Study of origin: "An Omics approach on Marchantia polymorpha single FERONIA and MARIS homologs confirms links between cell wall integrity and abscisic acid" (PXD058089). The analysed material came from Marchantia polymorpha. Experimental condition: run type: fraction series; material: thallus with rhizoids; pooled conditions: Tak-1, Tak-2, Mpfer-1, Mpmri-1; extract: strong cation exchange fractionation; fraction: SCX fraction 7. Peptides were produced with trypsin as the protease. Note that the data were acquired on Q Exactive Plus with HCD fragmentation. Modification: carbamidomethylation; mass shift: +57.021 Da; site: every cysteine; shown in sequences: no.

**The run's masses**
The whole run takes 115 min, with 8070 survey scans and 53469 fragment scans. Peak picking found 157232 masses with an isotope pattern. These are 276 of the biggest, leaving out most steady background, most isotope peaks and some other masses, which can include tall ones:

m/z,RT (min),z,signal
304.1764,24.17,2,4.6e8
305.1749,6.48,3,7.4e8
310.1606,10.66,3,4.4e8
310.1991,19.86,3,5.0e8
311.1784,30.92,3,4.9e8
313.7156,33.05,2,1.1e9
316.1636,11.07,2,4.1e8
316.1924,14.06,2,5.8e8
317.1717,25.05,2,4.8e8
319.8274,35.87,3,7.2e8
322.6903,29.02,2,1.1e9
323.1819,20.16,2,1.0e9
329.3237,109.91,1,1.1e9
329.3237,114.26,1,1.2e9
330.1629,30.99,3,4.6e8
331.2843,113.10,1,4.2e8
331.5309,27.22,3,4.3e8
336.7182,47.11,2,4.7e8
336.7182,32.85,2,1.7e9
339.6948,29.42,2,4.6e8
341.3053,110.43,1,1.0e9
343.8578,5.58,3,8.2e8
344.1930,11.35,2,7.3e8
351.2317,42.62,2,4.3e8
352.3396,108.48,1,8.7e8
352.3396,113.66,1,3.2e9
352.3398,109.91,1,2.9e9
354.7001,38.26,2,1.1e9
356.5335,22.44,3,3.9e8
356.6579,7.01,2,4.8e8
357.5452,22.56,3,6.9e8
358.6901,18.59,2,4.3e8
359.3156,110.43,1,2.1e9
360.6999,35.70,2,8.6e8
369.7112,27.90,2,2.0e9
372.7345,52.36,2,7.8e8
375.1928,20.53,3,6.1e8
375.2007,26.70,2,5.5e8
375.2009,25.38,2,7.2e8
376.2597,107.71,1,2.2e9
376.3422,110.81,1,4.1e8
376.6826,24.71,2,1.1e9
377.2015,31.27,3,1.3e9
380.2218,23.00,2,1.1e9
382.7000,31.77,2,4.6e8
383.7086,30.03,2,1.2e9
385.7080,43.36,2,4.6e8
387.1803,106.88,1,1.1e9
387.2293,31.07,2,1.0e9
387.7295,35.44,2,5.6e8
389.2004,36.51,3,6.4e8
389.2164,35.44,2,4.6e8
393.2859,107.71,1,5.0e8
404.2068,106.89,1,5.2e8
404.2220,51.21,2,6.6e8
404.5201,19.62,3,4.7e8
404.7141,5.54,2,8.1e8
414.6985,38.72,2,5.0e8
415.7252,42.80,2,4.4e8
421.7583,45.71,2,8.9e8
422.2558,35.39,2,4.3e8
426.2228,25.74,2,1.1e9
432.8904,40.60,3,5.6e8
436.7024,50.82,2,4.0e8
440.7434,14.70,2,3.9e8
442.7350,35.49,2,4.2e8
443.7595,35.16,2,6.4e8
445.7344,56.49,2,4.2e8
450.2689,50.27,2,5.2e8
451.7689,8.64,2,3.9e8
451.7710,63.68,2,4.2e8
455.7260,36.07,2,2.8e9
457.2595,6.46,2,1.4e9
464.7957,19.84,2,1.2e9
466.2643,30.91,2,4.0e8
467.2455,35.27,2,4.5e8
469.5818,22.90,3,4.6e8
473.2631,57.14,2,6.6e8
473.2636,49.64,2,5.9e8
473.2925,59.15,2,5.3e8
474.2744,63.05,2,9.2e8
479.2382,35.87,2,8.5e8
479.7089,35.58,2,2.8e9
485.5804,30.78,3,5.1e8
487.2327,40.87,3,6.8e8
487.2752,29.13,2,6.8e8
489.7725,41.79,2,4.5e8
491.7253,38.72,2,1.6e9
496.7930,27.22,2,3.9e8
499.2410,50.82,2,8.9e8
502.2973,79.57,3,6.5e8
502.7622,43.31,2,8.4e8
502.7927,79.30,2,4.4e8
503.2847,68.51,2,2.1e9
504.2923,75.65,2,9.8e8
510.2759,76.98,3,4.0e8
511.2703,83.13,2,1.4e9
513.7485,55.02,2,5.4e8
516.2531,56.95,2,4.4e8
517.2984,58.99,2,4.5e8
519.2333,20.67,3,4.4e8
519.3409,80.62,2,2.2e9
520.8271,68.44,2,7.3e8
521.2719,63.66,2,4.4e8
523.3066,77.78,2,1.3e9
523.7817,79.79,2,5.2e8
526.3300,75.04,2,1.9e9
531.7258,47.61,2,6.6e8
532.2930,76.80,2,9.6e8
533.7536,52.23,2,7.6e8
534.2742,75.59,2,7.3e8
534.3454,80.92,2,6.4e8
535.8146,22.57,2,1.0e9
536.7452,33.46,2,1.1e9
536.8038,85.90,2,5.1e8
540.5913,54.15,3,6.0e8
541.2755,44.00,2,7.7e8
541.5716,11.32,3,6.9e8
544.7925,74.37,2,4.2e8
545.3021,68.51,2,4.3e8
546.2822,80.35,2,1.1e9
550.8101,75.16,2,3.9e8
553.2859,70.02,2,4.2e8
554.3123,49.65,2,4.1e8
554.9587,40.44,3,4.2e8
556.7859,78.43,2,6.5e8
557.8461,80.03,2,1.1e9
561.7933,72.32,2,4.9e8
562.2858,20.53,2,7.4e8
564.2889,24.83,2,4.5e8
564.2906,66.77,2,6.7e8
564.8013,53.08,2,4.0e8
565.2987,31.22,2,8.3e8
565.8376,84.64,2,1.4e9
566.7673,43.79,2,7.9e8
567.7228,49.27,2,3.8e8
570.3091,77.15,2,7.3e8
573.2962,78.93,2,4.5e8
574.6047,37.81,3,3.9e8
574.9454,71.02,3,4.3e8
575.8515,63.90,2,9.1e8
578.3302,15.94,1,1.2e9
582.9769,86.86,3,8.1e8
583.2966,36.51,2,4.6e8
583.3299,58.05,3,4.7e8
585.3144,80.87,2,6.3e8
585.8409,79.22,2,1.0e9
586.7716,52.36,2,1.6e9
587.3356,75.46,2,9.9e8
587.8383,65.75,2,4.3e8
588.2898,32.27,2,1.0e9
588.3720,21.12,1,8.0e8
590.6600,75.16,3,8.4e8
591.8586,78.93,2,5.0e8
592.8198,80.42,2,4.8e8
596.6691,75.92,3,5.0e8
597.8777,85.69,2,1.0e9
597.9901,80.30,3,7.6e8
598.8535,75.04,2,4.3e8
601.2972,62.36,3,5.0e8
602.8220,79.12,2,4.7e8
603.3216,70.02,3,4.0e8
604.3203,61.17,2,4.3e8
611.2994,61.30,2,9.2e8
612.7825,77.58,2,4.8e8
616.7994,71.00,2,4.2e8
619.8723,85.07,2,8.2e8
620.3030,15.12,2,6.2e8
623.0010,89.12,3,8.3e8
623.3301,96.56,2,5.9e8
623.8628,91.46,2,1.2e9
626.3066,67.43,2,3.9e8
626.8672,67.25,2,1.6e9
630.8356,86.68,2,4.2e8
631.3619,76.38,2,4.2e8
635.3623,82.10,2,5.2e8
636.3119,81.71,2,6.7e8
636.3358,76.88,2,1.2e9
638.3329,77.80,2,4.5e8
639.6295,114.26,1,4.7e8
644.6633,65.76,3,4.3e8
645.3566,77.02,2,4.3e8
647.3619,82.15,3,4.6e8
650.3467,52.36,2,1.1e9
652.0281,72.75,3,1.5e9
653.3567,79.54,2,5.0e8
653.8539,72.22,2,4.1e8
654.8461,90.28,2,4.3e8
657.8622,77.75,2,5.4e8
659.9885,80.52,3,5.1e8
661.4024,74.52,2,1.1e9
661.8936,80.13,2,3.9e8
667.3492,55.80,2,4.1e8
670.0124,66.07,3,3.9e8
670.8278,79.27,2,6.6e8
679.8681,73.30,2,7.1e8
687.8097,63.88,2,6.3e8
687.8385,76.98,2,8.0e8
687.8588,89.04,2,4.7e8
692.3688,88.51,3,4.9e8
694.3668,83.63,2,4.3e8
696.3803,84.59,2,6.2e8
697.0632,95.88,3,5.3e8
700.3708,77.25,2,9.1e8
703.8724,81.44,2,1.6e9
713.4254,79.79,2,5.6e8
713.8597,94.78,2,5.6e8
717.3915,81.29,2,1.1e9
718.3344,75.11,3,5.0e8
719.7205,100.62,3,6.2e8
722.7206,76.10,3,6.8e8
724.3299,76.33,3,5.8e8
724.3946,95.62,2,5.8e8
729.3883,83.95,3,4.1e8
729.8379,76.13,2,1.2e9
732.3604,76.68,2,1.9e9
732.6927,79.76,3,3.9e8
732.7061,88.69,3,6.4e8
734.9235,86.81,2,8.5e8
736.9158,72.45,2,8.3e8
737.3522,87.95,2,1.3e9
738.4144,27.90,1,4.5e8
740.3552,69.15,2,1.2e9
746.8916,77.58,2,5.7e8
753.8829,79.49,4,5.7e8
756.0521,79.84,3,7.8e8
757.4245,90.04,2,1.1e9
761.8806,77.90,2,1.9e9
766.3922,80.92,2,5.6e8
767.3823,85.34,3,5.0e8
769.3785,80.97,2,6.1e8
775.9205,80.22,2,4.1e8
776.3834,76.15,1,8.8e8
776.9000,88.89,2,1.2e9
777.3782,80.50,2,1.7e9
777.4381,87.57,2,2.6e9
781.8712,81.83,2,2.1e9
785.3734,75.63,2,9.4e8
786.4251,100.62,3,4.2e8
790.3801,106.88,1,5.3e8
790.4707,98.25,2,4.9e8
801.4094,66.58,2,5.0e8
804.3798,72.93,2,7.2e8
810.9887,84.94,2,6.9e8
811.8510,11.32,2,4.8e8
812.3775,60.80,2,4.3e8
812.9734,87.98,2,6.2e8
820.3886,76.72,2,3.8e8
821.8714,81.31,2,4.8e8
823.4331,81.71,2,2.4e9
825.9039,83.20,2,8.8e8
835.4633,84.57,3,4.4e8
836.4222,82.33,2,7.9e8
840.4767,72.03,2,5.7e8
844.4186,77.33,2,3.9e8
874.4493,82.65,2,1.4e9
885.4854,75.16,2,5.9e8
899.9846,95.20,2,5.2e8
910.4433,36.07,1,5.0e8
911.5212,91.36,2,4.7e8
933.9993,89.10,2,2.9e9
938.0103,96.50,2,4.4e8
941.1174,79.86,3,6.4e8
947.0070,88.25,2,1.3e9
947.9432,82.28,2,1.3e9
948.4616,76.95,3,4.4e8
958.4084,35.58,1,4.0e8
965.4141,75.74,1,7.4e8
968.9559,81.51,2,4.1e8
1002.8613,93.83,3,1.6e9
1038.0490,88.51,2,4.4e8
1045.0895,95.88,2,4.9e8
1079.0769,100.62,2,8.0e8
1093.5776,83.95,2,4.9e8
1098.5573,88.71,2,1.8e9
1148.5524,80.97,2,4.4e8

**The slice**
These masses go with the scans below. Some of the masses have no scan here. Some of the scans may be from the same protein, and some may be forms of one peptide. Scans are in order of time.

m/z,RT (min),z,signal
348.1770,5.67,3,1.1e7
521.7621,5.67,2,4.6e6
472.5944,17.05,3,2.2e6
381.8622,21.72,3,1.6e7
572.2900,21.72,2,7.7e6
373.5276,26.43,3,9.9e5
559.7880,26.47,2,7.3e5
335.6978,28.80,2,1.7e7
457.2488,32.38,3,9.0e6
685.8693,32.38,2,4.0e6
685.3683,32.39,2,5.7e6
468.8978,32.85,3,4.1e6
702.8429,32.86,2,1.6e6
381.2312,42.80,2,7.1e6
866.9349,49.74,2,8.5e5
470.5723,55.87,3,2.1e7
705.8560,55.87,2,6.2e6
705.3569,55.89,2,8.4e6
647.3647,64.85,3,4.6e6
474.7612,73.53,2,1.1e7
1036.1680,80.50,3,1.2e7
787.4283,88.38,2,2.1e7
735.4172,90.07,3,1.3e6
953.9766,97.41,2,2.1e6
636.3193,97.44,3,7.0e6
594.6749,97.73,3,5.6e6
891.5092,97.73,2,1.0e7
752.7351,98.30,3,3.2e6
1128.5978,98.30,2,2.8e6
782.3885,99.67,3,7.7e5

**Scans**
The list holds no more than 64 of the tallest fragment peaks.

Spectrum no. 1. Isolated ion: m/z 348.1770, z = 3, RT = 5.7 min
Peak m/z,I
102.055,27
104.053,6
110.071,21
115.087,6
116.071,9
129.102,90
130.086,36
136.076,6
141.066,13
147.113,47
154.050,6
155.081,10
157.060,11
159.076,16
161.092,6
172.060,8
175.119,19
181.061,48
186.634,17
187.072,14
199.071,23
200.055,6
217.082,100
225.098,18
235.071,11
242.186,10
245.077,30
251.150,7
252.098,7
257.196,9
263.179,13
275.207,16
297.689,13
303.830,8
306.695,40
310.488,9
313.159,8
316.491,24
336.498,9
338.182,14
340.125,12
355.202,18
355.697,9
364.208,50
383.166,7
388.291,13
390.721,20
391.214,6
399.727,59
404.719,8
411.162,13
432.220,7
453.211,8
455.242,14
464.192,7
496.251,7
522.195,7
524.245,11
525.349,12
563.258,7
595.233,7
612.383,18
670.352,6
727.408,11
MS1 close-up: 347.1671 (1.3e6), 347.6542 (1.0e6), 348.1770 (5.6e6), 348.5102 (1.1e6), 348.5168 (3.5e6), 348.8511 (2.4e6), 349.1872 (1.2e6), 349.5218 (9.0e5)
Possible identities: {"DEADSHLKK": "99%"}
Annotated peaks: 217.082 (a2), 129.102 (y1-H2O), 399.727 (y7++), 364.208 (y6++), 147.113 (y1), 306.695 (y5++), 130.086 (y1-NH3), 245.077 (b2), 102.055 (imm E), 110.071 (imm H), 390.721 (y7-H2O++), 225.098 (internal SH), 355.202 (y6-H2O++), 612.383 (y5), 275.207 (y2), 159.076 (internal AD-CO), 338.182 (internal SHL), 455.242 (y8-H2O++), 187.072 (internal AD), 411.162 (internal ADSH), 388.291 (y3), 297.689 (y5-H2O++), 263.179 (y4++), 340.125 (internal DSH), 525.349 (y4), 727.408 (y6), 242.186 (internal LK), 355.697 (y6-NH3++), 257.196 (y2-H2O), 453.211 (internal DSHL), 251.150 (internal HL), 391.214 (y7-NH3++)

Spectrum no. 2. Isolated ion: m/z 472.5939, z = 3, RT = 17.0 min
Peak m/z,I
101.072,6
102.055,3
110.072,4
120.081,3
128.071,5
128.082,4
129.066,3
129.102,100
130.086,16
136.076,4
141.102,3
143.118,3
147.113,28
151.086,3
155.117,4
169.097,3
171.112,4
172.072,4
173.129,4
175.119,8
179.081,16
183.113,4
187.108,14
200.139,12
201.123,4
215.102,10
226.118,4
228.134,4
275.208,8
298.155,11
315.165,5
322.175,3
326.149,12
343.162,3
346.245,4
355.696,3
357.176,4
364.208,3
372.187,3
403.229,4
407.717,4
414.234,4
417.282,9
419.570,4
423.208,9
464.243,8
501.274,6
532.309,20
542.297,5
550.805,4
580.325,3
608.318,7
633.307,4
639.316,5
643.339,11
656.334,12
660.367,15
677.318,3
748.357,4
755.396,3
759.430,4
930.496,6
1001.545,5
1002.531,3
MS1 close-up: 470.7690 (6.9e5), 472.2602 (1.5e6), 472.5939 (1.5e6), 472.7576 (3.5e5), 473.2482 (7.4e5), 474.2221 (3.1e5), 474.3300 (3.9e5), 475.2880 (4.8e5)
Possible identities: {"AKDVAGNVQDAAKK via the M+1 peak": "99%"}
Annotated peaks: 129.102 (y1-H2O), 147.113 (y1), 532.309 (y5), 130.086 (y1-NH3), 660.367 (y6), 656.334 (b7), 200.139 (b2), 643.339 (y6-NH3), 417.282 (y4), 275.208 (y2), 608.318 (y12++), 501.274 (y10++), 101.072 (imm Q), 930.496 (y9), 1001.545 (y10), 315.165 (b3), 639.316 (b7-NH3), 542.297 (b6), 346.245 (y3), 414.234 (b4), 759.430 (y7), 228.134 (internal VAG), 183.113 (b2-NH3), 550.805 (y11++), 322.175 (y6-NH3++), 755.396 (b8), 343.162 (internal VQD)

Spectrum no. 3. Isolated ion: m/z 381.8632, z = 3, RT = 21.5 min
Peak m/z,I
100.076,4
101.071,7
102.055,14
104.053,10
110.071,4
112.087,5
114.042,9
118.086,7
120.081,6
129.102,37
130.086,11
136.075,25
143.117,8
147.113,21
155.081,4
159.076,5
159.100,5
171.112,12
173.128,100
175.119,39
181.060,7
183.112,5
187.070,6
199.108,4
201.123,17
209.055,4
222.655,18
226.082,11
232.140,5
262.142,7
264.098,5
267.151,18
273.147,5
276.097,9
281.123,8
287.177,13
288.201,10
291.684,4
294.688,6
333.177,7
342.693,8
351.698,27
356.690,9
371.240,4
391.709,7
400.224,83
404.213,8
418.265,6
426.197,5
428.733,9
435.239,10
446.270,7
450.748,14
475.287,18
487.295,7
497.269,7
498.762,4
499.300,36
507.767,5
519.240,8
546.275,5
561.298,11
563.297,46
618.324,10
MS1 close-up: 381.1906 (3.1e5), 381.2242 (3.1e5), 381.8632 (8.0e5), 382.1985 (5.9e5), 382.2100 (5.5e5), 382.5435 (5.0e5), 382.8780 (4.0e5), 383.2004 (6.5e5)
Possible identities: {"ENTPEELRR": "99%"}
Annotated peaks: 400.224 (y6++), 175.119 (y1), 351.698 (y5++), 222.655 (y3++), 267.151 (y6+++), 102.055 (a1), 450.748 (y7++), 287.177 (y4++), 226.082 (b2-H2O), 342.693 (y5-H2O++), 391.709 (y6-NH3++), 507.767 (y8++), 112.087 (imm R-NH3), 498.762 (y8-H2O++)

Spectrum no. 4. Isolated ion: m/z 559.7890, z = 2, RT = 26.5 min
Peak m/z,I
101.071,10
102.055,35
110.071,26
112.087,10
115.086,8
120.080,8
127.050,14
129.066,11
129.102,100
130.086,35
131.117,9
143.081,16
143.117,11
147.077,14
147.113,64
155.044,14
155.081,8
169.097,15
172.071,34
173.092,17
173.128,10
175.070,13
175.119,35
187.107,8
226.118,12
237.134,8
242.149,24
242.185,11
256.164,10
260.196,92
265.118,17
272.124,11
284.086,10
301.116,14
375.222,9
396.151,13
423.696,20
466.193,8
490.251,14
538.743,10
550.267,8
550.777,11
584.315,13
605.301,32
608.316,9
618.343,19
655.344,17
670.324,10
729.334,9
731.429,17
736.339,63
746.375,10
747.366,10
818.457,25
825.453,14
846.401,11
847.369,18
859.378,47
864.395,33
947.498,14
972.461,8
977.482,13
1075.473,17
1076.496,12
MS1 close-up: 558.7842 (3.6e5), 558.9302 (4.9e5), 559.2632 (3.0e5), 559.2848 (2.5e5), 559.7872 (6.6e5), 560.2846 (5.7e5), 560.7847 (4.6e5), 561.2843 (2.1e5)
Possible identities: {"GNESLKDDLK": "99%"}
Annotated peaks: 129.102 (y1-H2O), 260.196 (y2), 147.113 (y1), 859.378 (b8), 102.055 (imm E), 130.086 (y1-NH3), 172.071 (b2), 818.457 (y7), 618.343 (y5), 731.429 (y6), 947.498 (y8), 301.116 (b3), 490.251 (y4), 155.044 (b2-NH3), 550.777 (p-H2O++), 242.185 (y2-H2O), 284.086 (b3-NH3), 375.222 (y3), 972.461 (b9)

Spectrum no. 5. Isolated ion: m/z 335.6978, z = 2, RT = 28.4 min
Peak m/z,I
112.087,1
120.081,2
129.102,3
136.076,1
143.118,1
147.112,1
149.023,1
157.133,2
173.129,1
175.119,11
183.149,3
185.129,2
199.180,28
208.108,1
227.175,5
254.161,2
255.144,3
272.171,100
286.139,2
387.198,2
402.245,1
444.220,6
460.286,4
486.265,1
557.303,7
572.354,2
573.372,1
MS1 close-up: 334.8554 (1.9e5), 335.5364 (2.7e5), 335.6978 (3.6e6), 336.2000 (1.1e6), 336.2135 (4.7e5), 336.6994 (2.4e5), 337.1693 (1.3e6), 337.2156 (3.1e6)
Possible identities: {"LAPGQGK": "40%"}
Annotated peaks: 557.303 (y6), 129.102 (y1-H2O), 185.129 (b2), 157.133 (a2), 147.112 (y1), 486.265 (y5)

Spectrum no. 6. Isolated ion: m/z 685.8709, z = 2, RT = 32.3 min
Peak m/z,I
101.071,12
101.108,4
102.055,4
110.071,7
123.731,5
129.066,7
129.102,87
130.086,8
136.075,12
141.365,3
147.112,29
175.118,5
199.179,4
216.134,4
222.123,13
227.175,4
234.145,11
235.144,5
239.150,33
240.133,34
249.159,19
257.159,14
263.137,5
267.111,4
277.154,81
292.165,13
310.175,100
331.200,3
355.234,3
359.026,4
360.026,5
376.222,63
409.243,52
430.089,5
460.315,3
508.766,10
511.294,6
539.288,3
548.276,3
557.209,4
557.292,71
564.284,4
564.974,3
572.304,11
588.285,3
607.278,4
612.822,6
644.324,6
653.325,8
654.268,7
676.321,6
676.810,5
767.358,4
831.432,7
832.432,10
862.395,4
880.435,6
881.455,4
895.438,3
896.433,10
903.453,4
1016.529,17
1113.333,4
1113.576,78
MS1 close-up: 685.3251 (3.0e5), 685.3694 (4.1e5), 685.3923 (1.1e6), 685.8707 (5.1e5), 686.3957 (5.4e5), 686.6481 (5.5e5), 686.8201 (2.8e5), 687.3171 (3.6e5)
Possible identities: {"KQPPESQDLLSK via the M+1 peak": "80%"}
Annotated peaks: 129.102 (y1-H2O), 1113.576 (y10), 557.292 (y10++), 240.133 (b2-NH3), 239.150 (b2-H2O), 147.112 (y1), 1016.529 (y9), 257.159 (b2), 101.071 (imm Q), 234.145 (y2), 508.766 (y9++), 130.086 (y1-NH3), 654.268 (internal PPESQD), 102.055 (imm E), 216.134 (y2-H2O), 101.108 (a1), 460.315 (y4)

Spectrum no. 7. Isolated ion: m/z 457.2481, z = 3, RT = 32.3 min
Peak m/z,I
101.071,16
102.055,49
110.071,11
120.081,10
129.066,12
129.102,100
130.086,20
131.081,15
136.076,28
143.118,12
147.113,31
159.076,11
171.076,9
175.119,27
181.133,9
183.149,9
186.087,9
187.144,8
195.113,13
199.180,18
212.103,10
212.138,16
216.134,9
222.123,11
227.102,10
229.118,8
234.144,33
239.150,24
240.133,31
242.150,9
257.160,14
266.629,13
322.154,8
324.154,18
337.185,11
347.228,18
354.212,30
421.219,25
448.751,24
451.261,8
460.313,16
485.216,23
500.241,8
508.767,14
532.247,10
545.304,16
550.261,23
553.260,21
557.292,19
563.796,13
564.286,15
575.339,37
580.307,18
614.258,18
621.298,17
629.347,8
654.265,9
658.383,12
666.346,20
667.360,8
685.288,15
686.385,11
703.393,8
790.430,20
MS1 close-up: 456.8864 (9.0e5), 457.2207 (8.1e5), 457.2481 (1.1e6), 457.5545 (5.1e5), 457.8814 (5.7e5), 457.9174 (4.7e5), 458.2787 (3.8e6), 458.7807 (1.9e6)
Possible identities: {"KQPPESQDLLSK": "99%"}
Annotated peaks: 129.102 (y1-H2O), 102.055 (imm E), 575.339 (y5), 234.144 (y2), 147.113 (y1), 240.133 (b2-NH3), 354.212 (b3), 239.150 (b2-H2O), 790.430 (y7), 130.086 (y1-NH3), 557.292 (y10++), 347.228 (y3), 580.307 (b5), 324.154 (internal PPE), 460.313 (y4), 101.071 (imm Q), 257.160 (b2), 508.767 (y9++), 337.185 (b3-NH3), 120.081 (b2-H2O++), 216.134 (y2-H2O), 703.393 (y6), 451.261 (b4)

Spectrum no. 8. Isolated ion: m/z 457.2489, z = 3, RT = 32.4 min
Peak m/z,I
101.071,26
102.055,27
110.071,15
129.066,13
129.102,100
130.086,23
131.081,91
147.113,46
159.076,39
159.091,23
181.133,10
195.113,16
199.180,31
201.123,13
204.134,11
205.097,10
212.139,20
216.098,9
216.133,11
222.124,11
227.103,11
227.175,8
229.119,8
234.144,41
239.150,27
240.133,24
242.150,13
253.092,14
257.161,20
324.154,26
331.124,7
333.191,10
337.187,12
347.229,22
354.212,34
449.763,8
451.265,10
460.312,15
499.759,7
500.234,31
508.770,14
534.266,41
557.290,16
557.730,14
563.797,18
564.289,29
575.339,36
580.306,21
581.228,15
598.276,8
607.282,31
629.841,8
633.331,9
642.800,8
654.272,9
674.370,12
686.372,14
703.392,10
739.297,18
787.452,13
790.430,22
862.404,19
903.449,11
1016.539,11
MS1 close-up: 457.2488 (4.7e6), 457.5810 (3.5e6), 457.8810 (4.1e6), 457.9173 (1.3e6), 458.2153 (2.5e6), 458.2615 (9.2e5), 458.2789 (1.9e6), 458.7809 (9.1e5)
Same precursor as scan 7 and at about the same time. The peaks in common include that scan's y2, y3, y4, y5, y6, y7, y9++ and y10++.
Possible identities: {"KQPPESQDLLSK": "99%"}
Annotated peaks: 129.102 (y1-H2O), 147.113 (y1), 234.144 (y2), 575.339 (y5), 354.212 (b3), 102.055 (imm E), 239.150 (b2-H2O), 101.071 (imm Q), 324.154 (internal PPE), 240.133 (b2-NH3), 130.086 (y1-NH3), 790.430 (y7), 347.229 (y3), 580.306 (b5), 257.161 (b2), 557.290 (y10++), 460.312 (y4), 508.770 (y9++), 686.372 (y6-NH3), 337.187 (b3-NH3), 216.133 (y2-H2O), 451.265 (b4), 703.392 (y6), 654.272 (internal PPESQD), 499.759 (y9-H2O++), 331.124 (internal SQD)

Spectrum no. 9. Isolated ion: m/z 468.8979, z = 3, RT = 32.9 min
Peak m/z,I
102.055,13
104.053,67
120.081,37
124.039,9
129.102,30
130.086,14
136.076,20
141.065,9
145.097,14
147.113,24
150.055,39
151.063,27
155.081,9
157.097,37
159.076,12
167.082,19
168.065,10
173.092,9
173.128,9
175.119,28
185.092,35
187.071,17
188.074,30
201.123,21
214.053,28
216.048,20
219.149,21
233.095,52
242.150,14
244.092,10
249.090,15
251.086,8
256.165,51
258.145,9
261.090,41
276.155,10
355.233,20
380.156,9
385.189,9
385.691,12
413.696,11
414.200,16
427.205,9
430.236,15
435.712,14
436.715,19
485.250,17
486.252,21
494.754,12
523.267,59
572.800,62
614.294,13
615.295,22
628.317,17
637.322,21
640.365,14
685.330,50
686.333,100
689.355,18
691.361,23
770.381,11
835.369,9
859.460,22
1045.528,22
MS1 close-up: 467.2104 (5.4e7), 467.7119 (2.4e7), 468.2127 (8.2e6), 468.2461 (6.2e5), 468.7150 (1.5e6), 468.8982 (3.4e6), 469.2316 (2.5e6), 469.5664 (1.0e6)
Possible identities: {"MEVGEGIQREEK": "99%"}
Annotated peaks: 104.053 (imm M), 572.800 (y10++), 523.267 (y9++), 233.095 (a2), 261.090 (b2), 129.102 (y1-H2O), 147.113 (y1), 859.460 (y7), 1045.528 (y9), 637.322 (y11++), 689.355 (y5), 628.317 (y11-H2O++), 430.236 (y7++), 130.086 (y1-NH3), 102.055 (imm E), 494.754 (y8++), 244.092 (internal GEG), 276.155 (y2), 258.145 (y2-H2O)

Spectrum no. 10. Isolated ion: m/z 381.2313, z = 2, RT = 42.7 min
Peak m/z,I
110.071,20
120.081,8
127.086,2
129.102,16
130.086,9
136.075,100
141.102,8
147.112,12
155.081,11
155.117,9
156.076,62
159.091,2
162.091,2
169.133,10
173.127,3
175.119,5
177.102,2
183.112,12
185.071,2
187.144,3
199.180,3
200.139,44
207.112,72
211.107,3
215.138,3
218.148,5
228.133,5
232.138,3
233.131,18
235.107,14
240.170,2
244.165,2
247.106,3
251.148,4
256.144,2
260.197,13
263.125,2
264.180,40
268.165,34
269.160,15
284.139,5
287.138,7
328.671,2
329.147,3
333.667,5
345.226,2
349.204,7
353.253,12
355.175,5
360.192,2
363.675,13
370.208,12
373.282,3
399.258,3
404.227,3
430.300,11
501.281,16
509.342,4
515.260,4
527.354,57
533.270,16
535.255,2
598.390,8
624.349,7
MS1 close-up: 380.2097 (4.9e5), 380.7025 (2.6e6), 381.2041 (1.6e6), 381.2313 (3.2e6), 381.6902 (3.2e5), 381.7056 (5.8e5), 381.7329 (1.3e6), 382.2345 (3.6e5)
Possible identities: {"YAPGLLK": "99%"}
Annotated peaks: 136.075 (imm Y), 207.112 (a2), 527.354 (y5), 264.180 (y5++), 268.165 (internal PGL), 129.102 (y1-H2O), 235.107 (b2), 260.197 (y2), 147.112 (y1), 155.081 (internal PG), 430.300 (y4), 130.086 (y1-NH3), 598.390 (y6), 373.282 (y3), 127.086 (internal PG-CO)

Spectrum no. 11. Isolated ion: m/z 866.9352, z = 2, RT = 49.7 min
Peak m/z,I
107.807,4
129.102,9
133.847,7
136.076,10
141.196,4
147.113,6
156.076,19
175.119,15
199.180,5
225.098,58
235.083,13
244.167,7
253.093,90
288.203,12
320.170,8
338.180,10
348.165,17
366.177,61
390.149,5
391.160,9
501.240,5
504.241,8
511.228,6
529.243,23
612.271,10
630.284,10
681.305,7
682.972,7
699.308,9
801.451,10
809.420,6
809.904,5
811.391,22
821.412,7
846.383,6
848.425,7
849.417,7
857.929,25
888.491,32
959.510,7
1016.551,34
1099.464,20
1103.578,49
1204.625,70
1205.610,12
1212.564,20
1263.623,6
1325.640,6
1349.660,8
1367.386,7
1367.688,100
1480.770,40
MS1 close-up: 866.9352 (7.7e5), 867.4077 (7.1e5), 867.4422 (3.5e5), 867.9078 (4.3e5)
Possible identities: {"N[+0.9840]HIYTSGASGTNAAVIR": "99%"}
Annotated peaks: 1367.688 (y14), 253.093 (b2), 1204.625 (y13), 366.177 (b3), 225.098 (a2), 1103.578 (y12), 1480.770 (y15), 1016.551 (y11), 888.491 (y9), 857.929 (p-H2O++), 529.243 (b4), 348.165 (b3-H2O), 175.119 (y1), 235.083 (b2-H2O), 288.203 (y2), 136.076 (imm Y), 801.451 (y8), 630.284 (b5), 338.180 (a3), 612.271 (b5-H2O), 699.308 (b6-H2O), 809.420 (y16++), 511.228 (b4-H2O)

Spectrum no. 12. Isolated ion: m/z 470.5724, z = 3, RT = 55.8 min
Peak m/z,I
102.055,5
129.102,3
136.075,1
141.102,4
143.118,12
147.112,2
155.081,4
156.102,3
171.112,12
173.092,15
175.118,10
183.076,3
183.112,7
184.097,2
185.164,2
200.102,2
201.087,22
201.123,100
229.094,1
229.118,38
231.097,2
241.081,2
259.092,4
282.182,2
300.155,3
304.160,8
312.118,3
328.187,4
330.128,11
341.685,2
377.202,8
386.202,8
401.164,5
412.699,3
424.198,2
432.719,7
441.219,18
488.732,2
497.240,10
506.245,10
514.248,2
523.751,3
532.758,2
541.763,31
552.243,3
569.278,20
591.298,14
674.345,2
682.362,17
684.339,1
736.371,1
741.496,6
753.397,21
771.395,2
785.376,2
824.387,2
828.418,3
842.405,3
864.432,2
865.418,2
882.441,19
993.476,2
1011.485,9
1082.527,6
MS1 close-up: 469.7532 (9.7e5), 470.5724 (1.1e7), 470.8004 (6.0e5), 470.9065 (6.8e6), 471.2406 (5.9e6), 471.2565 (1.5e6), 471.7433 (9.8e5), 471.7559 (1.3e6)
Possible identities: {"DLVAEEALQHER": "99%"}
Annotated peaks: 201.123 (a2), 229.118 (b2), 541.763 (y9++), 201.087 (internal AE), 753.397 (y6), 569.278 (y4), 882.441 (y7), 441.219 (y3), 682.362 (y5), 173.092 (internal AE-CO), 591.298 (y10++), 171.112 (internal VA), 143.118 (internal VA-CO), 330.128 (internal AEE), 497.240 (y8-H2O++), 506.245 (y8++), 175.118 (y1), 1011.485 (y8), 377.202 (y6++), 304.160 (y2), 432.719 (y7-H2O++), 1082.527 (y9), 401.164 (internal AEEA), 102.055 (imm E), 328.187 (b3), 259.092 (internal EE), 312.118 (internal AEE-H2O), 300.155 (internal VAE), 183.076 (internal AE-H2O), 241.081 (internal EE-H2O), 341.685 (y5++), 865.418 (y7-NH3), 864.432 (y7-H2O), 993.476 (y8-H2O), 532.758 (y9-H2O++), 231.097 (internal EE-CO), 736.371 (y6-NH3)

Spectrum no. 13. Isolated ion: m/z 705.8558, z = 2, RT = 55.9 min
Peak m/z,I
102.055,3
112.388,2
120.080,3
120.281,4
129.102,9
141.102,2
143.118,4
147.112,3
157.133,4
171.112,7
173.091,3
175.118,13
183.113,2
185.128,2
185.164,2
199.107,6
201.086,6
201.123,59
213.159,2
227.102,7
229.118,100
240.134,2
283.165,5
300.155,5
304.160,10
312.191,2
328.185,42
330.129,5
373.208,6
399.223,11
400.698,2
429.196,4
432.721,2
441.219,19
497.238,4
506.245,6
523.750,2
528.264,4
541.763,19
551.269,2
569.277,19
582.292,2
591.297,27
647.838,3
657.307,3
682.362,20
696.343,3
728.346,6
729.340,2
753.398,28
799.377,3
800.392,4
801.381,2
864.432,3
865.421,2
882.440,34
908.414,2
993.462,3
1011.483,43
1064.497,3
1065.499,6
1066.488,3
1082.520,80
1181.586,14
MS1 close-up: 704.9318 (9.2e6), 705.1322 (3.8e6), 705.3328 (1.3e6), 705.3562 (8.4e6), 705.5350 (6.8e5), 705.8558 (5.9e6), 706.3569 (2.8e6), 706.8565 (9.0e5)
Possible identities: {"DLVAEEALQHER via the M+1 peak": "99%"}
Annotated peaks: 229.118 (b2), 1082.520 (y9), 201.123 (a2), 1011.483 (y8), 328.185 (b3), 882.440 (y7), 753.398 (y6), 591.297 (y10++), 682.362 (y5), 569.277 (y4), 541.763 (y9++), 441.219 (y3), 1181.586 (y10), 175.118 (y1), 399.223 (b4), 304.160 (y2), 171.112 (internal VA), 201.086 (internal AE), 506.245 (y8++), 1065.499 (y9-NH3), 728.346 (b7), 330.129 (internal AEE), 300.155 (internal VAE), 528.264 (b5), 497.238 (y8-H2O++), 157.133 (internal AL-CO), 143.118 (internal VA-CO), 429.196 (internal VAEE), 102.055 (imm E), 657.307 (b6), 647.838 (y11++), 864.432 (y7-H2O), 696.343 (p-H2O++), 173.091 (internal AE-CO), 185.128 (internal AL), 432.721 (y7-H2O++), 213.159 (internal LV), 865.421 (y7-NH3), 582.292 (y10-H2O++), 551.269 (y4-H2O), 185.164 (internal LV-CO)

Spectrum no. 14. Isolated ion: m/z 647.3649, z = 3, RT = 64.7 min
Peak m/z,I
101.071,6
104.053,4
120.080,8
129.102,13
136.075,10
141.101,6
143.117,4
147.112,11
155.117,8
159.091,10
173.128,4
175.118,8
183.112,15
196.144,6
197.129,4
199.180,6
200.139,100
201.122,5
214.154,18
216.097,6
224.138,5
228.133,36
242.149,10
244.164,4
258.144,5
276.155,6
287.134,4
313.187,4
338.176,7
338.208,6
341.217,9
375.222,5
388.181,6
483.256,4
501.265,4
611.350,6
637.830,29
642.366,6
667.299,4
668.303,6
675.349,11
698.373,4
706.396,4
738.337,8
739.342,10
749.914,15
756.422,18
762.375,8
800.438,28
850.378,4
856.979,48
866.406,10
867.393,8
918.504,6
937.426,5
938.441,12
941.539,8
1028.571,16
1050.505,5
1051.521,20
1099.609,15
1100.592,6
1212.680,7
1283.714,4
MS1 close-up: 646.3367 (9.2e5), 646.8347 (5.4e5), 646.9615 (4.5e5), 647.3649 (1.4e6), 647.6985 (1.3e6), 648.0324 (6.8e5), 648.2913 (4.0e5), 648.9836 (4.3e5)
Possible identities: {"NILTSQALASGKPANVVEK": "99%"}
Annotated peaks: 200.139 (a2), 856.979 (y17++), 228.133 (b2), 800.438 (y16++), 756.422 (y7), 1028.571 (y10), 1099.609 (y11), 749.914 (y15++), 129.102 (y1-H2O), 147.112 (y1), 341.217 (b3), 941.539 (y9), 1212.680 (y12), 101.071 (imm Q), 642.366 (y13++), 216.097 (internal SQ), 388.181 (internal TSQA), 276.155 (y2), 375.222 (y3), 258.144 (y2-H2O), 706.396 (y14++), 313.187 (internal QAL), 287.134 (internal SQA)

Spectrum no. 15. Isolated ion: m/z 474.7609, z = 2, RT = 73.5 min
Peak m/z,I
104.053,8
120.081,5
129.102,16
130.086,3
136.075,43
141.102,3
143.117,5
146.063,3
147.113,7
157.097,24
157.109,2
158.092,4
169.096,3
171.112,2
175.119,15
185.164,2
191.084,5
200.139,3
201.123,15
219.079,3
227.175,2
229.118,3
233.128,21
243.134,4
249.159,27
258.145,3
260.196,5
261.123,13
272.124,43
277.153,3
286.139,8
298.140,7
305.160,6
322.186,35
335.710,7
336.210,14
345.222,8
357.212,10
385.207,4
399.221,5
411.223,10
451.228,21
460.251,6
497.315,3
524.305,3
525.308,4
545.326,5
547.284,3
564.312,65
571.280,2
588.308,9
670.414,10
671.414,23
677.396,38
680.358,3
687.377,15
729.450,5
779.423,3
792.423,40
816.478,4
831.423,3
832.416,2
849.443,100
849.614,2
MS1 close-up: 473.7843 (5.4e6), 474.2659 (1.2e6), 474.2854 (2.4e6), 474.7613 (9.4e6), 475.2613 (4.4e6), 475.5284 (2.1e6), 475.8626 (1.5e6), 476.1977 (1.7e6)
Possible identities: {"VGDILEFR": "99%"}
Annotated peaks: 849.443 (y7), 564.312 (y4), 272.124 (b3), 792.423 (y6), 677.396 (y5), 322.186 (y2), 157.097 (b2), 451.228 (y3), 129.102 (a2), 201.123 (internal DI-CO), 175.119 (y1), 357.212 (a4), 286.139 (internal GDI), 305.160 (y2-NH3), 120.081 (imm F), 399.221 (internal GDIL), 158.092 (y1-NH3), 243.134 (internal LE), 385.207 (b4), 229.118 (internal DI), 547.284 (y4-NH3), 157.109 (y1-H2O), 227.175 (internal IL), 832.416 (y7-NH3)

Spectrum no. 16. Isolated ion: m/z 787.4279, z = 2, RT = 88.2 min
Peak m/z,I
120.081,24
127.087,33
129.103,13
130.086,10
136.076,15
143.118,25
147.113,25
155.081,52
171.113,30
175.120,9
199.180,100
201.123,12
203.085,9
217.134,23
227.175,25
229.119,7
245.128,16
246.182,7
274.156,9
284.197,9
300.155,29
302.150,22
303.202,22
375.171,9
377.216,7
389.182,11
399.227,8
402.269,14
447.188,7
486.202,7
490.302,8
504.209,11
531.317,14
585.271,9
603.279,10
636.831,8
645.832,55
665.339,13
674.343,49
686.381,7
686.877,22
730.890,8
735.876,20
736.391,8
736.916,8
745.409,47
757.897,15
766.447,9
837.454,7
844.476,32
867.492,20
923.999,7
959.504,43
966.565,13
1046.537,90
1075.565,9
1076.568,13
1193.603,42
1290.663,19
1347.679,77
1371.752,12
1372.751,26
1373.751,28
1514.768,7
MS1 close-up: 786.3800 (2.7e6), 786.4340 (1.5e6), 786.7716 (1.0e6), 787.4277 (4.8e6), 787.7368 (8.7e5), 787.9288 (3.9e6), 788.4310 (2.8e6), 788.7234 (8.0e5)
Possible identities: {"LIGPFSDVVDEVGVK": "99%"}
Annotated peaks: 199.180 (a2), 1046.537 (y10), 1347.679 (y13), 645.832 (y12++), 155.081 (internal GP), 674.343 (y13++), 745.409 (y7), 959.504 (y9), 1193.603 (y11), 127.087 (internal GP-CO), 844.476 (y8), 171.113 (internal IG), 147.113 (y1), 227.175 (b2), 143.118 (internal IG-CO), 120.081 (imm F), 217.134 (internal PF-CO), 302.150 (internal GPF), 303.202 (y3), 1290.663 (y12), 245.128 (internal PF), 402.269 (y4), 531.317 (y5), 665.339 (y13-H2O++), 129.103 (y1-H2O), 201.123 (internal EV-CO), 389.182 (internal GPFS), 130.086 (y1-NH3), 284.197 (b3), 730.890 (y14++), 636.831 (y12-H2O++), 447.188 (internal PFSD), 246.182 (y2), 229.119 (internal EV)

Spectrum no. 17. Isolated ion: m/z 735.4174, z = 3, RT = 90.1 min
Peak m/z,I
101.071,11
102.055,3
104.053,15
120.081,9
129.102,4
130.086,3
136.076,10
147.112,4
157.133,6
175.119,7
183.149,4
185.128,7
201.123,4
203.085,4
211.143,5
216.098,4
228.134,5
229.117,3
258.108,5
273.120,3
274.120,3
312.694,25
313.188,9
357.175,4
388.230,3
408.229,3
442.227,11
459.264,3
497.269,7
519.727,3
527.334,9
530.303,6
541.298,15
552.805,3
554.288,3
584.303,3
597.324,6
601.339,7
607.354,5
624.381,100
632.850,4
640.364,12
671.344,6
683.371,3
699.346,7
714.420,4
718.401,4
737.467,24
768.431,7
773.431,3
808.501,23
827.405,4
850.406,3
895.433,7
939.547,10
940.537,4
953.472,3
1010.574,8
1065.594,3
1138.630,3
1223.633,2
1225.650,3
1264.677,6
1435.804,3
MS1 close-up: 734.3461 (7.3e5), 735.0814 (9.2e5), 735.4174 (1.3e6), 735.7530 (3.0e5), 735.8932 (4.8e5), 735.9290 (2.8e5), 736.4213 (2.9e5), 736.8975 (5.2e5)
Possible identities: {"ALQEVVQPLSGAAMALPPAALR via the M+1 peak": "99%"}
Annotated peaks: 624.381 (y6), 312.694 (y6++), 737.467 (y7), 808.501 (y8), 541.298 (b5), 104.053 (imm M), 640.364 (b6), 101.071 (imm Q), 442.227 (b4), 939.547 (y9), 527.334 (y5), 313.188 (b3), 1010.574 (y10), 497.269 (internal PLSGAA), 175.119 (y1), 768.431 (b7), 185.128 (b2), 157.133 (a2), 1264.677 (b13), 258.108 (internal QE), 607.354 (y6-NH3), 211.143 (internal PL), 228.134 (internal VQ), 203.085 (internal AM), 357.175 (internal QEV), 183.149 (internal PL-CO), 718.401 (y15++), 216.098 (internal SGA), 201.123 (internal LS), 773.431 (y16-H2O++), 274.120 (internal AAM), 102.055 (imm E), 1138.630 (y12), 1065.594 (b10), 1225.650 (y13), 1435.804 (y15), 229.117 (internal EV)

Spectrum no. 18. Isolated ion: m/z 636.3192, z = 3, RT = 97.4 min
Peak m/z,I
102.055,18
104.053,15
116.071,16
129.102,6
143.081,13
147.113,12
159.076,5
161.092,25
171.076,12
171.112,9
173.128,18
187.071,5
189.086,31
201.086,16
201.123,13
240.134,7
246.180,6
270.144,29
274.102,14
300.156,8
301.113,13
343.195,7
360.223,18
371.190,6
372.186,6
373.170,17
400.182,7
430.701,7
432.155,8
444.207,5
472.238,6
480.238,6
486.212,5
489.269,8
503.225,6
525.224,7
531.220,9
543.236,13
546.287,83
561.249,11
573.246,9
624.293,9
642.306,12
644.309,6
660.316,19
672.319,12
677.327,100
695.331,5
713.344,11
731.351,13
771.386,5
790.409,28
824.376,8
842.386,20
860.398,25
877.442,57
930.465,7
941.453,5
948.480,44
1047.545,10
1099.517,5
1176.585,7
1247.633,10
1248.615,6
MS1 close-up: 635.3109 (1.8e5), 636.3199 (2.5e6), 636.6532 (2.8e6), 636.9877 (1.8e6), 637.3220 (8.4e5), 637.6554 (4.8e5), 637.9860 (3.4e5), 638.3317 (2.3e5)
Possible identities: {"STVSDAVAEVASIMGENVK": "99%"}
Annotated peaks: 677.327 (y6), 546.287 (y5), 877.442 (y8), 948.480 (y9), 189.086 (b2), 270.144 (b3-H2O), 790.409 (y7), 860.398 (b9), 161.092 (a2), 842.386 (b9-H2O), 660.316 (b7), 102.055 (imm E), 173.128 (internal TV-CO), 360.223 (y3), 373.170 (internal VSDA), 201.086 (internal AE), 104.053 (imm M), 274.102 (internal SDA), 301.113 (internal GEN), 731.351 (b8), 201.123 (internal TV), 543.236 (b6-H2O), 642.306 (b7-H2O), 171.076 (b2-H2O), 147.113 (y1), 561.249 (b6), 713.344 (b8-H2O), 1047.545 (y10), 1247.633 (y12), 171.112 (internal AV), 489.269 (y4), 432.155 (internal MGEN), 300.156 (internal VAE), 930.465 (y9-H2O), 1176.585 (y11), 400.182 (internal GENV), 343.195 (y3-NH3), 246.180 (y2), 472.238 (y4-NH3), 371.190 (internal AVAE), 129.102 (y1-H2O), 159.076 (internal AS), 1099.517 (b12-H2O), 941.453 (b10-H2O), 187.071 (internal DA)

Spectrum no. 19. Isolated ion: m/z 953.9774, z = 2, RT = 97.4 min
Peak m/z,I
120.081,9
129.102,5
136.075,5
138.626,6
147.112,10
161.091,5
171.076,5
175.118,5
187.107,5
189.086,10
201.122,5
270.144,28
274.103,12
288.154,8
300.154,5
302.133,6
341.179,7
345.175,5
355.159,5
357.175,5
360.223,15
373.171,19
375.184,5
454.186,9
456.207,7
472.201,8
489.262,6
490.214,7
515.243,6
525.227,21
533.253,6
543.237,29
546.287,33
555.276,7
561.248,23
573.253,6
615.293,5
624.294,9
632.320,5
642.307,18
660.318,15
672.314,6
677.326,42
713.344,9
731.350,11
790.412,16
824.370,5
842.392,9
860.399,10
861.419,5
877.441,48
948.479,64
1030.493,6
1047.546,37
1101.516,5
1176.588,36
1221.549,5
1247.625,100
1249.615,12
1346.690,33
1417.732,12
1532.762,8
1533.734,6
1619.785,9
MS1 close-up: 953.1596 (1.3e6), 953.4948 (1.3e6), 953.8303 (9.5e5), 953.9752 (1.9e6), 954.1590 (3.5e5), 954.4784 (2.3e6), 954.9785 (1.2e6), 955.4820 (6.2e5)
Same neutral mass as scan 18, in a different charge state and at about the same time. Recurring here: that scan's y5, y6, y7, y8, y9, y10, y11 and y12.
Possible identities: {"STVSDAVAEVASIMGENVK": "99%"}
Annotated peaks: 1247.625 (y12), 948.479 (y9), 877.441 (y8), 677.326 (y6), 1047.546 (y10), 1176.588 (y11), 546.287 (y5), 1346.690 (y13), 543.237 (b6-H2O), 270.144 (b3-H2O), 561.248 (b6), 373.171 (internal VSDA), 642.307 (b7-H2O), 790.412 (y7), 360.223 (y3), 660.318 (b7), 1417.732 (y14), 274.103 (internal SDA), 731.350 (b8), 147.112 (y1), 860.399 (b9), 189.086 (b2), 1619.785 (y16), 713.344 (b8-H2O), 842.392 (b9-H2O), 472.201 (b5-H2O), 1532.762 (y15), 288.154 (b3), 490.214 (b5), 489.262 (y4), 1030.493 (b11), 533.253 (a6), 302.133 (internal VSD), 187.107 (internal VS), 375.184 (b4), 171.076 (b2-H2O), 129.102 (y1-H2O), 300.154 (internal VAE), 357.175 (b4-H2O), 161.091 (a2), 632.320 (a7), 201.122 (internal TV)

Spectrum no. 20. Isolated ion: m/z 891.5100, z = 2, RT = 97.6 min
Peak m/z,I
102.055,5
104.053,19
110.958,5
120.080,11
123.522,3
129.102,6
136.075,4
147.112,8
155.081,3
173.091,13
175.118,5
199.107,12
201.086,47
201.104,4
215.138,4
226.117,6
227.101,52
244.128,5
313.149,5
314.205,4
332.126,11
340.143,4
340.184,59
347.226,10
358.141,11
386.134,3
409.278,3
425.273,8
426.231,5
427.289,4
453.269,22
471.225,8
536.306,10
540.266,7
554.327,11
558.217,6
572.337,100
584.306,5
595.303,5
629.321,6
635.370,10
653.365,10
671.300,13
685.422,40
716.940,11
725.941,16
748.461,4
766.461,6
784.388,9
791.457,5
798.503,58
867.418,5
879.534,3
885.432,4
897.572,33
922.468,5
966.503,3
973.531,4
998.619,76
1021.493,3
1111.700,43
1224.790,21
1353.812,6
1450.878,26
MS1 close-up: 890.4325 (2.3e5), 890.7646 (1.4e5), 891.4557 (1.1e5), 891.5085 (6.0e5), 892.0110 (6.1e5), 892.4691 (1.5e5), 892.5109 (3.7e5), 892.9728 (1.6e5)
Possible identities: {"AEMPELLTVILPQSLK": "99%"}
Annotated peaks: 572.337 (y5), 998.619 (y9), 340.184 (internal PEL), 798.503 (y7), 227.101 (internal PE), 201.086 (b2), 1111.700 (y10), 685.422 (y6), 897.572 (y8), 1450.878 (y13), 453.269 (internal PELL), 1224.790 (y11), 104.053 (imm M), 725.941 (y13++), 173.091 (a2), 671.300 (b6), 199.107 (internal PE-CO), 554.327 (y5-H2O), 332.126 (b3), 716.940 (y13-H2O++), 358.141 (internal EMP), 347.226 (y3), 784.388 (b7), 471.225 (internal MPEL), 147.112 (y1), 1353.812 (y12), 226.117 (internal PQ), 129.102 (y1-H2O), 558.217 (b5), 791.457 (y14++), 102.055 (imm E), 867.418 (b8-H2O), 426.231 (internal LPQS), 313.149 (internal PQS), 885.432 (b8), 215.138 (internal LT), 427.289 (internal LLTV), 314.205 (internal LTV)

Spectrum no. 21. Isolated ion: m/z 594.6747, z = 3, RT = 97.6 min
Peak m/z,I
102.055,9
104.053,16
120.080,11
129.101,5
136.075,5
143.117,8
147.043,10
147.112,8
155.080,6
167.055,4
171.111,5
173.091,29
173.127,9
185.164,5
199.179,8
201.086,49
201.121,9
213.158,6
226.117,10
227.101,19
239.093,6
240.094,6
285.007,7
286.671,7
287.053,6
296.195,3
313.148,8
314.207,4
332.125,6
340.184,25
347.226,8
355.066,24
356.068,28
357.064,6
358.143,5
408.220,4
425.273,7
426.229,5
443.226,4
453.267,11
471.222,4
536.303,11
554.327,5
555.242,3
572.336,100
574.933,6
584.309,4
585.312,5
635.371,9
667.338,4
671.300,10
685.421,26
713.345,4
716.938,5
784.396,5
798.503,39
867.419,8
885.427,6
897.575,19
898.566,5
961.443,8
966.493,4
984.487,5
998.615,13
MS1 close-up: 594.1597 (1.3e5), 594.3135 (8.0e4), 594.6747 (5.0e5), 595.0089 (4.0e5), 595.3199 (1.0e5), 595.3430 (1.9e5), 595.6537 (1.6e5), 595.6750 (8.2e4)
Same neutral mass as scan 20, in a different charge state and at about the same time. Recurring here: scan 20's b8, y1, y3, y5, y6, y7, y8 and y9.
Possible identities: {"AEMPELLTVILPQSLK": "99%"}
Annotated peaks: 572.336 (y5), 201.086 (b2), 798.503 (y7), 173.091 (a2), 685.421 (y6), 340.184 (internal PEL), 227.101 (internal PE), 897.575 (y8), 104.053 (imm M), 998.615 (y9), 453.267 (internal PELL), 671.300 (b6), 226.117 (internal PQ), 173.127 (internal TV-CO), 201.121 (internal TV), 102.055 (imm E), 867.419 (b8-H2O), 313.148 (internal PQS), 147.112 (y1), 347.226 (y3), 286.671 (y5++), 332.125 (b3), 885.427 (b8), 213.158 (internal VI), 716.938 (y13-H2O++), 554.327 (y5-H2O), 426.229 (internal LPQS), 129.101 (y1-H2O), 358.143 (internal EMP), 185.164 (internal VI-CO), 314.207 (internal LTV), 471.222 (internal MPEL), 966.493 (b9-H2O), 296.195 (internal LTV-H2O)

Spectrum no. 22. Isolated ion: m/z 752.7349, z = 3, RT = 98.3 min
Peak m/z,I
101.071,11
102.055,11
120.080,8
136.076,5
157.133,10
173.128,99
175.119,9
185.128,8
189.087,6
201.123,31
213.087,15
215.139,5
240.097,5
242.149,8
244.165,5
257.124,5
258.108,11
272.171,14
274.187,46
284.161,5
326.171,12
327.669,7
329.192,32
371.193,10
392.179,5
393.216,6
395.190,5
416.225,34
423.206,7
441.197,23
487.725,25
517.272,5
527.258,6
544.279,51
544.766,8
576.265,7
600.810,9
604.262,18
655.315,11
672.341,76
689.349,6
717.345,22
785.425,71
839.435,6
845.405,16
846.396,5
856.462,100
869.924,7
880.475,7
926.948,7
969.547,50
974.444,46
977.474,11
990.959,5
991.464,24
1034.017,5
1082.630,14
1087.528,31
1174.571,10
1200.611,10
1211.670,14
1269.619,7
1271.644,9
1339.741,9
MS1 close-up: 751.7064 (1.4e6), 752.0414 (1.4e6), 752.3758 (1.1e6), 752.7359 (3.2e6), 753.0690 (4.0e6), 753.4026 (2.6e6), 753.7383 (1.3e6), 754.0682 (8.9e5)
Possible identities: {"SLPDLDYLQELLAIQQSGPR": "99%"}
Annotated peaks: 856.462 (y8), 173.128 (a2), 672.341 (y6), 785.425 (y7), 544.279 (y5), 969.547 (y9), 416.225 (y4), 329.192 (y3), 201.123 (b2), 441.197 (internal PDLD), 717.345 (internal PDLDYL), 604.262 (internal PDLDY), 213.087 (internal PD), 272.171 (y2), 1082.630 (y10), 1211.670 (y11), 326.171 (internal LPD), 258.108 (internal QE), 655.315 (y6-NH3), 102.055 (imm E), 101.071 (imm Q), 371.193 (internal LQE), 1174.571 (b10), 157.133 (internal LA-CO), 175.119 (y1), 1339.741 (y12), 242.149 (internal LQ), 185.128 (internal LA), 327.669 (y6-H2O++), 839.435 (y8-NH3), 527.258 (y5-NH3), 393.216 (y7++), 392.179 (internal LDY), 240.097 (internal QE-H2O), 257.124 (internal QQ), 136.076 (imm Y), 395.190 (b4-H2O)

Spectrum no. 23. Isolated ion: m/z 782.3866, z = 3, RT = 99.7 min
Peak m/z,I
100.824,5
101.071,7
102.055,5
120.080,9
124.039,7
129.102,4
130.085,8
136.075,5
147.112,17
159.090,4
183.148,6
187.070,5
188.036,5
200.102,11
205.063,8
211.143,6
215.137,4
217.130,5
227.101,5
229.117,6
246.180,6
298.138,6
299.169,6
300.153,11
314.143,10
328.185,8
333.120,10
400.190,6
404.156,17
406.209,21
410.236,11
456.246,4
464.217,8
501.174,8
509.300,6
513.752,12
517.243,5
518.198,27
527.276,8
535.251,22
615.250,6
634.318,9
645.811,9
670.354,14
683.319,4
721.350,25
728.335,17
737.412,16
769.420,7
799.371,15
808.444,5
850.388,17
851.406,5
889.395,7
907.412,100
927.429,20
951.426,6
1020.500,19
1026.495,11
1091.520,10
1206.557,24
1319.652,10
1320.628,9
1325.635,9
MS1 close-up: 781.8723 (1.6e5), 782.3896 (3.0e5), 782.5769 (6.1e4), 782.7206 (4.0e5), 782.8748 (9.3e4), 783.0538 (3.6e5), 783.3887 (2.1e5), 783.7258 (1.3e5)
Possible identities: {"GM[+15.9949]QANPLAQVLDALGESVECVK": "99%"}
Annotated peaks: 907.412 (y8), 518.198 (b5), 721.350 (y6), 1206.557 (y11), 535.251 (y4), 406.209 (y3), 927.429 (b9), 1020.500 (y9), 728.335 (b7), 147.112 (y1), 850.388 (y7), 404.156 (b4), 799.371 (b8), 200.102 (internal QA), 1026.495 (b10), 300.153 (internal LDA), 410.236 (internal PLAQ), 1319.652 (y12), 333.120 (b3), 314.143 (internal QAN), 1325.635 (b13), 634.318 (y5), 501.174 (b5-NH3), 130.085 (y1-NH3), 205.063 (b2), 328.185 (internal VLD), 889.395 (y8-H2O), 101.071 (imm Q), 246.180 (y2), 229.117 (internal LD), 615.250 (b6), 183.148 (internal PL-CO), 299.169 (internal AQV), 211.143 (internal PL), 517.243 (y4-H2O), 187.070 (internal DA), 102.055 (imm E), 456.246 (internal QVLD), 129.102 (y1-H2O)

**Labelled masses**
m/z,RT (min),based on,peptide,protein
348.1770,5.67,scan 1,DEADSHLKK,Uncharacterized protein (A0A176VF04)
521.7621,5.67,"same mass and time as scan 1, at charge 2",DEADSHLKK,Uncharacterized protein (A0A176VF04)
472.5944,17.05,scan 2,AKDVAGNVQDAAKK via the M+1 peak,Uncharacterized protein (A0A176VF04)
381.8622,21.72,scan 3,ENTPEELRR,Amine oxidase domain-containing protein (A0A176WD60)
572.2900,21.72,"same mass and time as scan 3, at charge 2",ENTPEELRR,Amine oxidase domain-containing protein (A0A176WD60)
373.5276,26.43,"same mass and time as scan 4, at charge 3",GNESLKDDLK,Uncharacterized protein (A0A176VF04)
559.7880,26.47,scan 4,GNESLKDDLK,Uncharacterized protein (A0A176VF04)
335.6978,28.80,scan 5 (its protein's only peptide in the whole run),LAPGQGK (only a guess),"Anaphase-promoting complex subunit 1 (A0A176WCT0), if the peptide is right (rests on one peptide)"
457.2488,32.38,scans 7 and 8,KQPPESQDLLSK,Uncharacterized protein (A0AAF6BFR5)
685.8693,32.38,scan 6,KQPPESQDLLSK via the M+1 peak (uncertain),"Uncharacterized protein (A0AAF6BFR5), if the peptide is right"
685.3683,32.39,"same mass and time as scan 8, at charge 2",KQPPESQDLLSK,Uncharacterized protein (A0AAF6BFR5)
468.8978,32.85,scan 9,MEVGEGIQREEK,EFTS
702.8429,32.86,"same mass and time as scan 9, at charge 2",MEVGEGIQREEK,EFTS
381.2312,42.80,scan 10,YAPGLLK,Amine oxidase domain-containing protein (A0A176WD60)
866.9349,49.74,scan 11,N[+0.9840]HIYTSGASGTNAAVIR,Uncharacterized protein (A0AAF6BFR5)
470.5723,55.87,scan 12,DLVAEEALQHER,EFTS
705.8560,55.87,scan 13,DLVAEEALQHER via the M+1 peak,EFTS
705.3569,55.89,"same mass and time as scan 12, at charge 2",DLVAEEALQHER,EFTS
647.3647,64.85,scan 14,NILTSQALASGKPANVVEK,EFTS
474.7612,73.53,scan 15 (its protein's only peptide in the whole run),VGDILEFR,Phytocyanin domain-containing protein (A0AAF6BDC1) (rests on one peptide)
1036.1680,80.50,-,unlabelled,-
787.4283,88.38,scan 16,LIGPFSDVVDEVGVK,Amine oxidase domain-containing protein (A0A176WD60)
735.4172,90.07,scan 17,ALQEVVQPLSGAAMALPPAALR via the M+1 peak,Amine oxidase domain-containing protein (A0A176WD60)
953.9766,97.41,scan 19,STVSDAVAEVASIMGENVK,EFTS
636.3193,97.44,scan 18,STVSDAVAEVASIMGENVK,EFTS
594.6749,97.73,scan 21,AEMPELLTVILPQSLK,Uncharacterized protein (A0AAF6BFR5)
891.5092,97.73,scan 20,AEMPELLTVILPQSLK,Uncharacterized protein (A0AAF6BFR5)
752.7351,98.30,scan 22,SLPDLDYLQELLAIQQSGPR,Uncharacterized protein (A0AAF6BFR5)
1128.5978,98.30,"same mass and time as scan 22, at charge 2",SLPDLDYLQELLAIQQSGPR,Uncharacterized protein (A0AAF6BFR5)
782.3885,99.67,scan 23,GM[+15.9949]QANPLAQVLDALGESVECVK,Amine oxidase domain-containing protein (A0A176WD60)

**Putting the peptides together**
- Scans 1, 2 and 4: 3 peptides of Uncharacterized protein (AXG93_625s1040, A0A176VF04). These scans cover residues 132-145 and 371-389 of its 521 residues.
- Scans 3, 10, 16, 17 and 23: 5 peptides of Amine oxidase domain-containing protein (AXG93_4201s1120, A0A176WD60). These scans cover residues 148-169, 209-230, 243-249, 263-277 and 393-401 of its 605 residues.
- Scans 7, 8, 11, 20, 21 and 22: 4 peptides of Uncharacterized protein (Mp_5g06930, A0AAF6BFR5). These scans cover residues 127-146, 176-192 and 197-224 of its 288 residues. Scan 6 may belong here too.
- Scans 9, 12, 13, 14, 18 and 19: 4 peptides of Elongation factor Ts, mitochondrial (EFTS, A0A176VFG1). These scans cover residues 176-194, 269-299 and 350-361 of its 372 residues.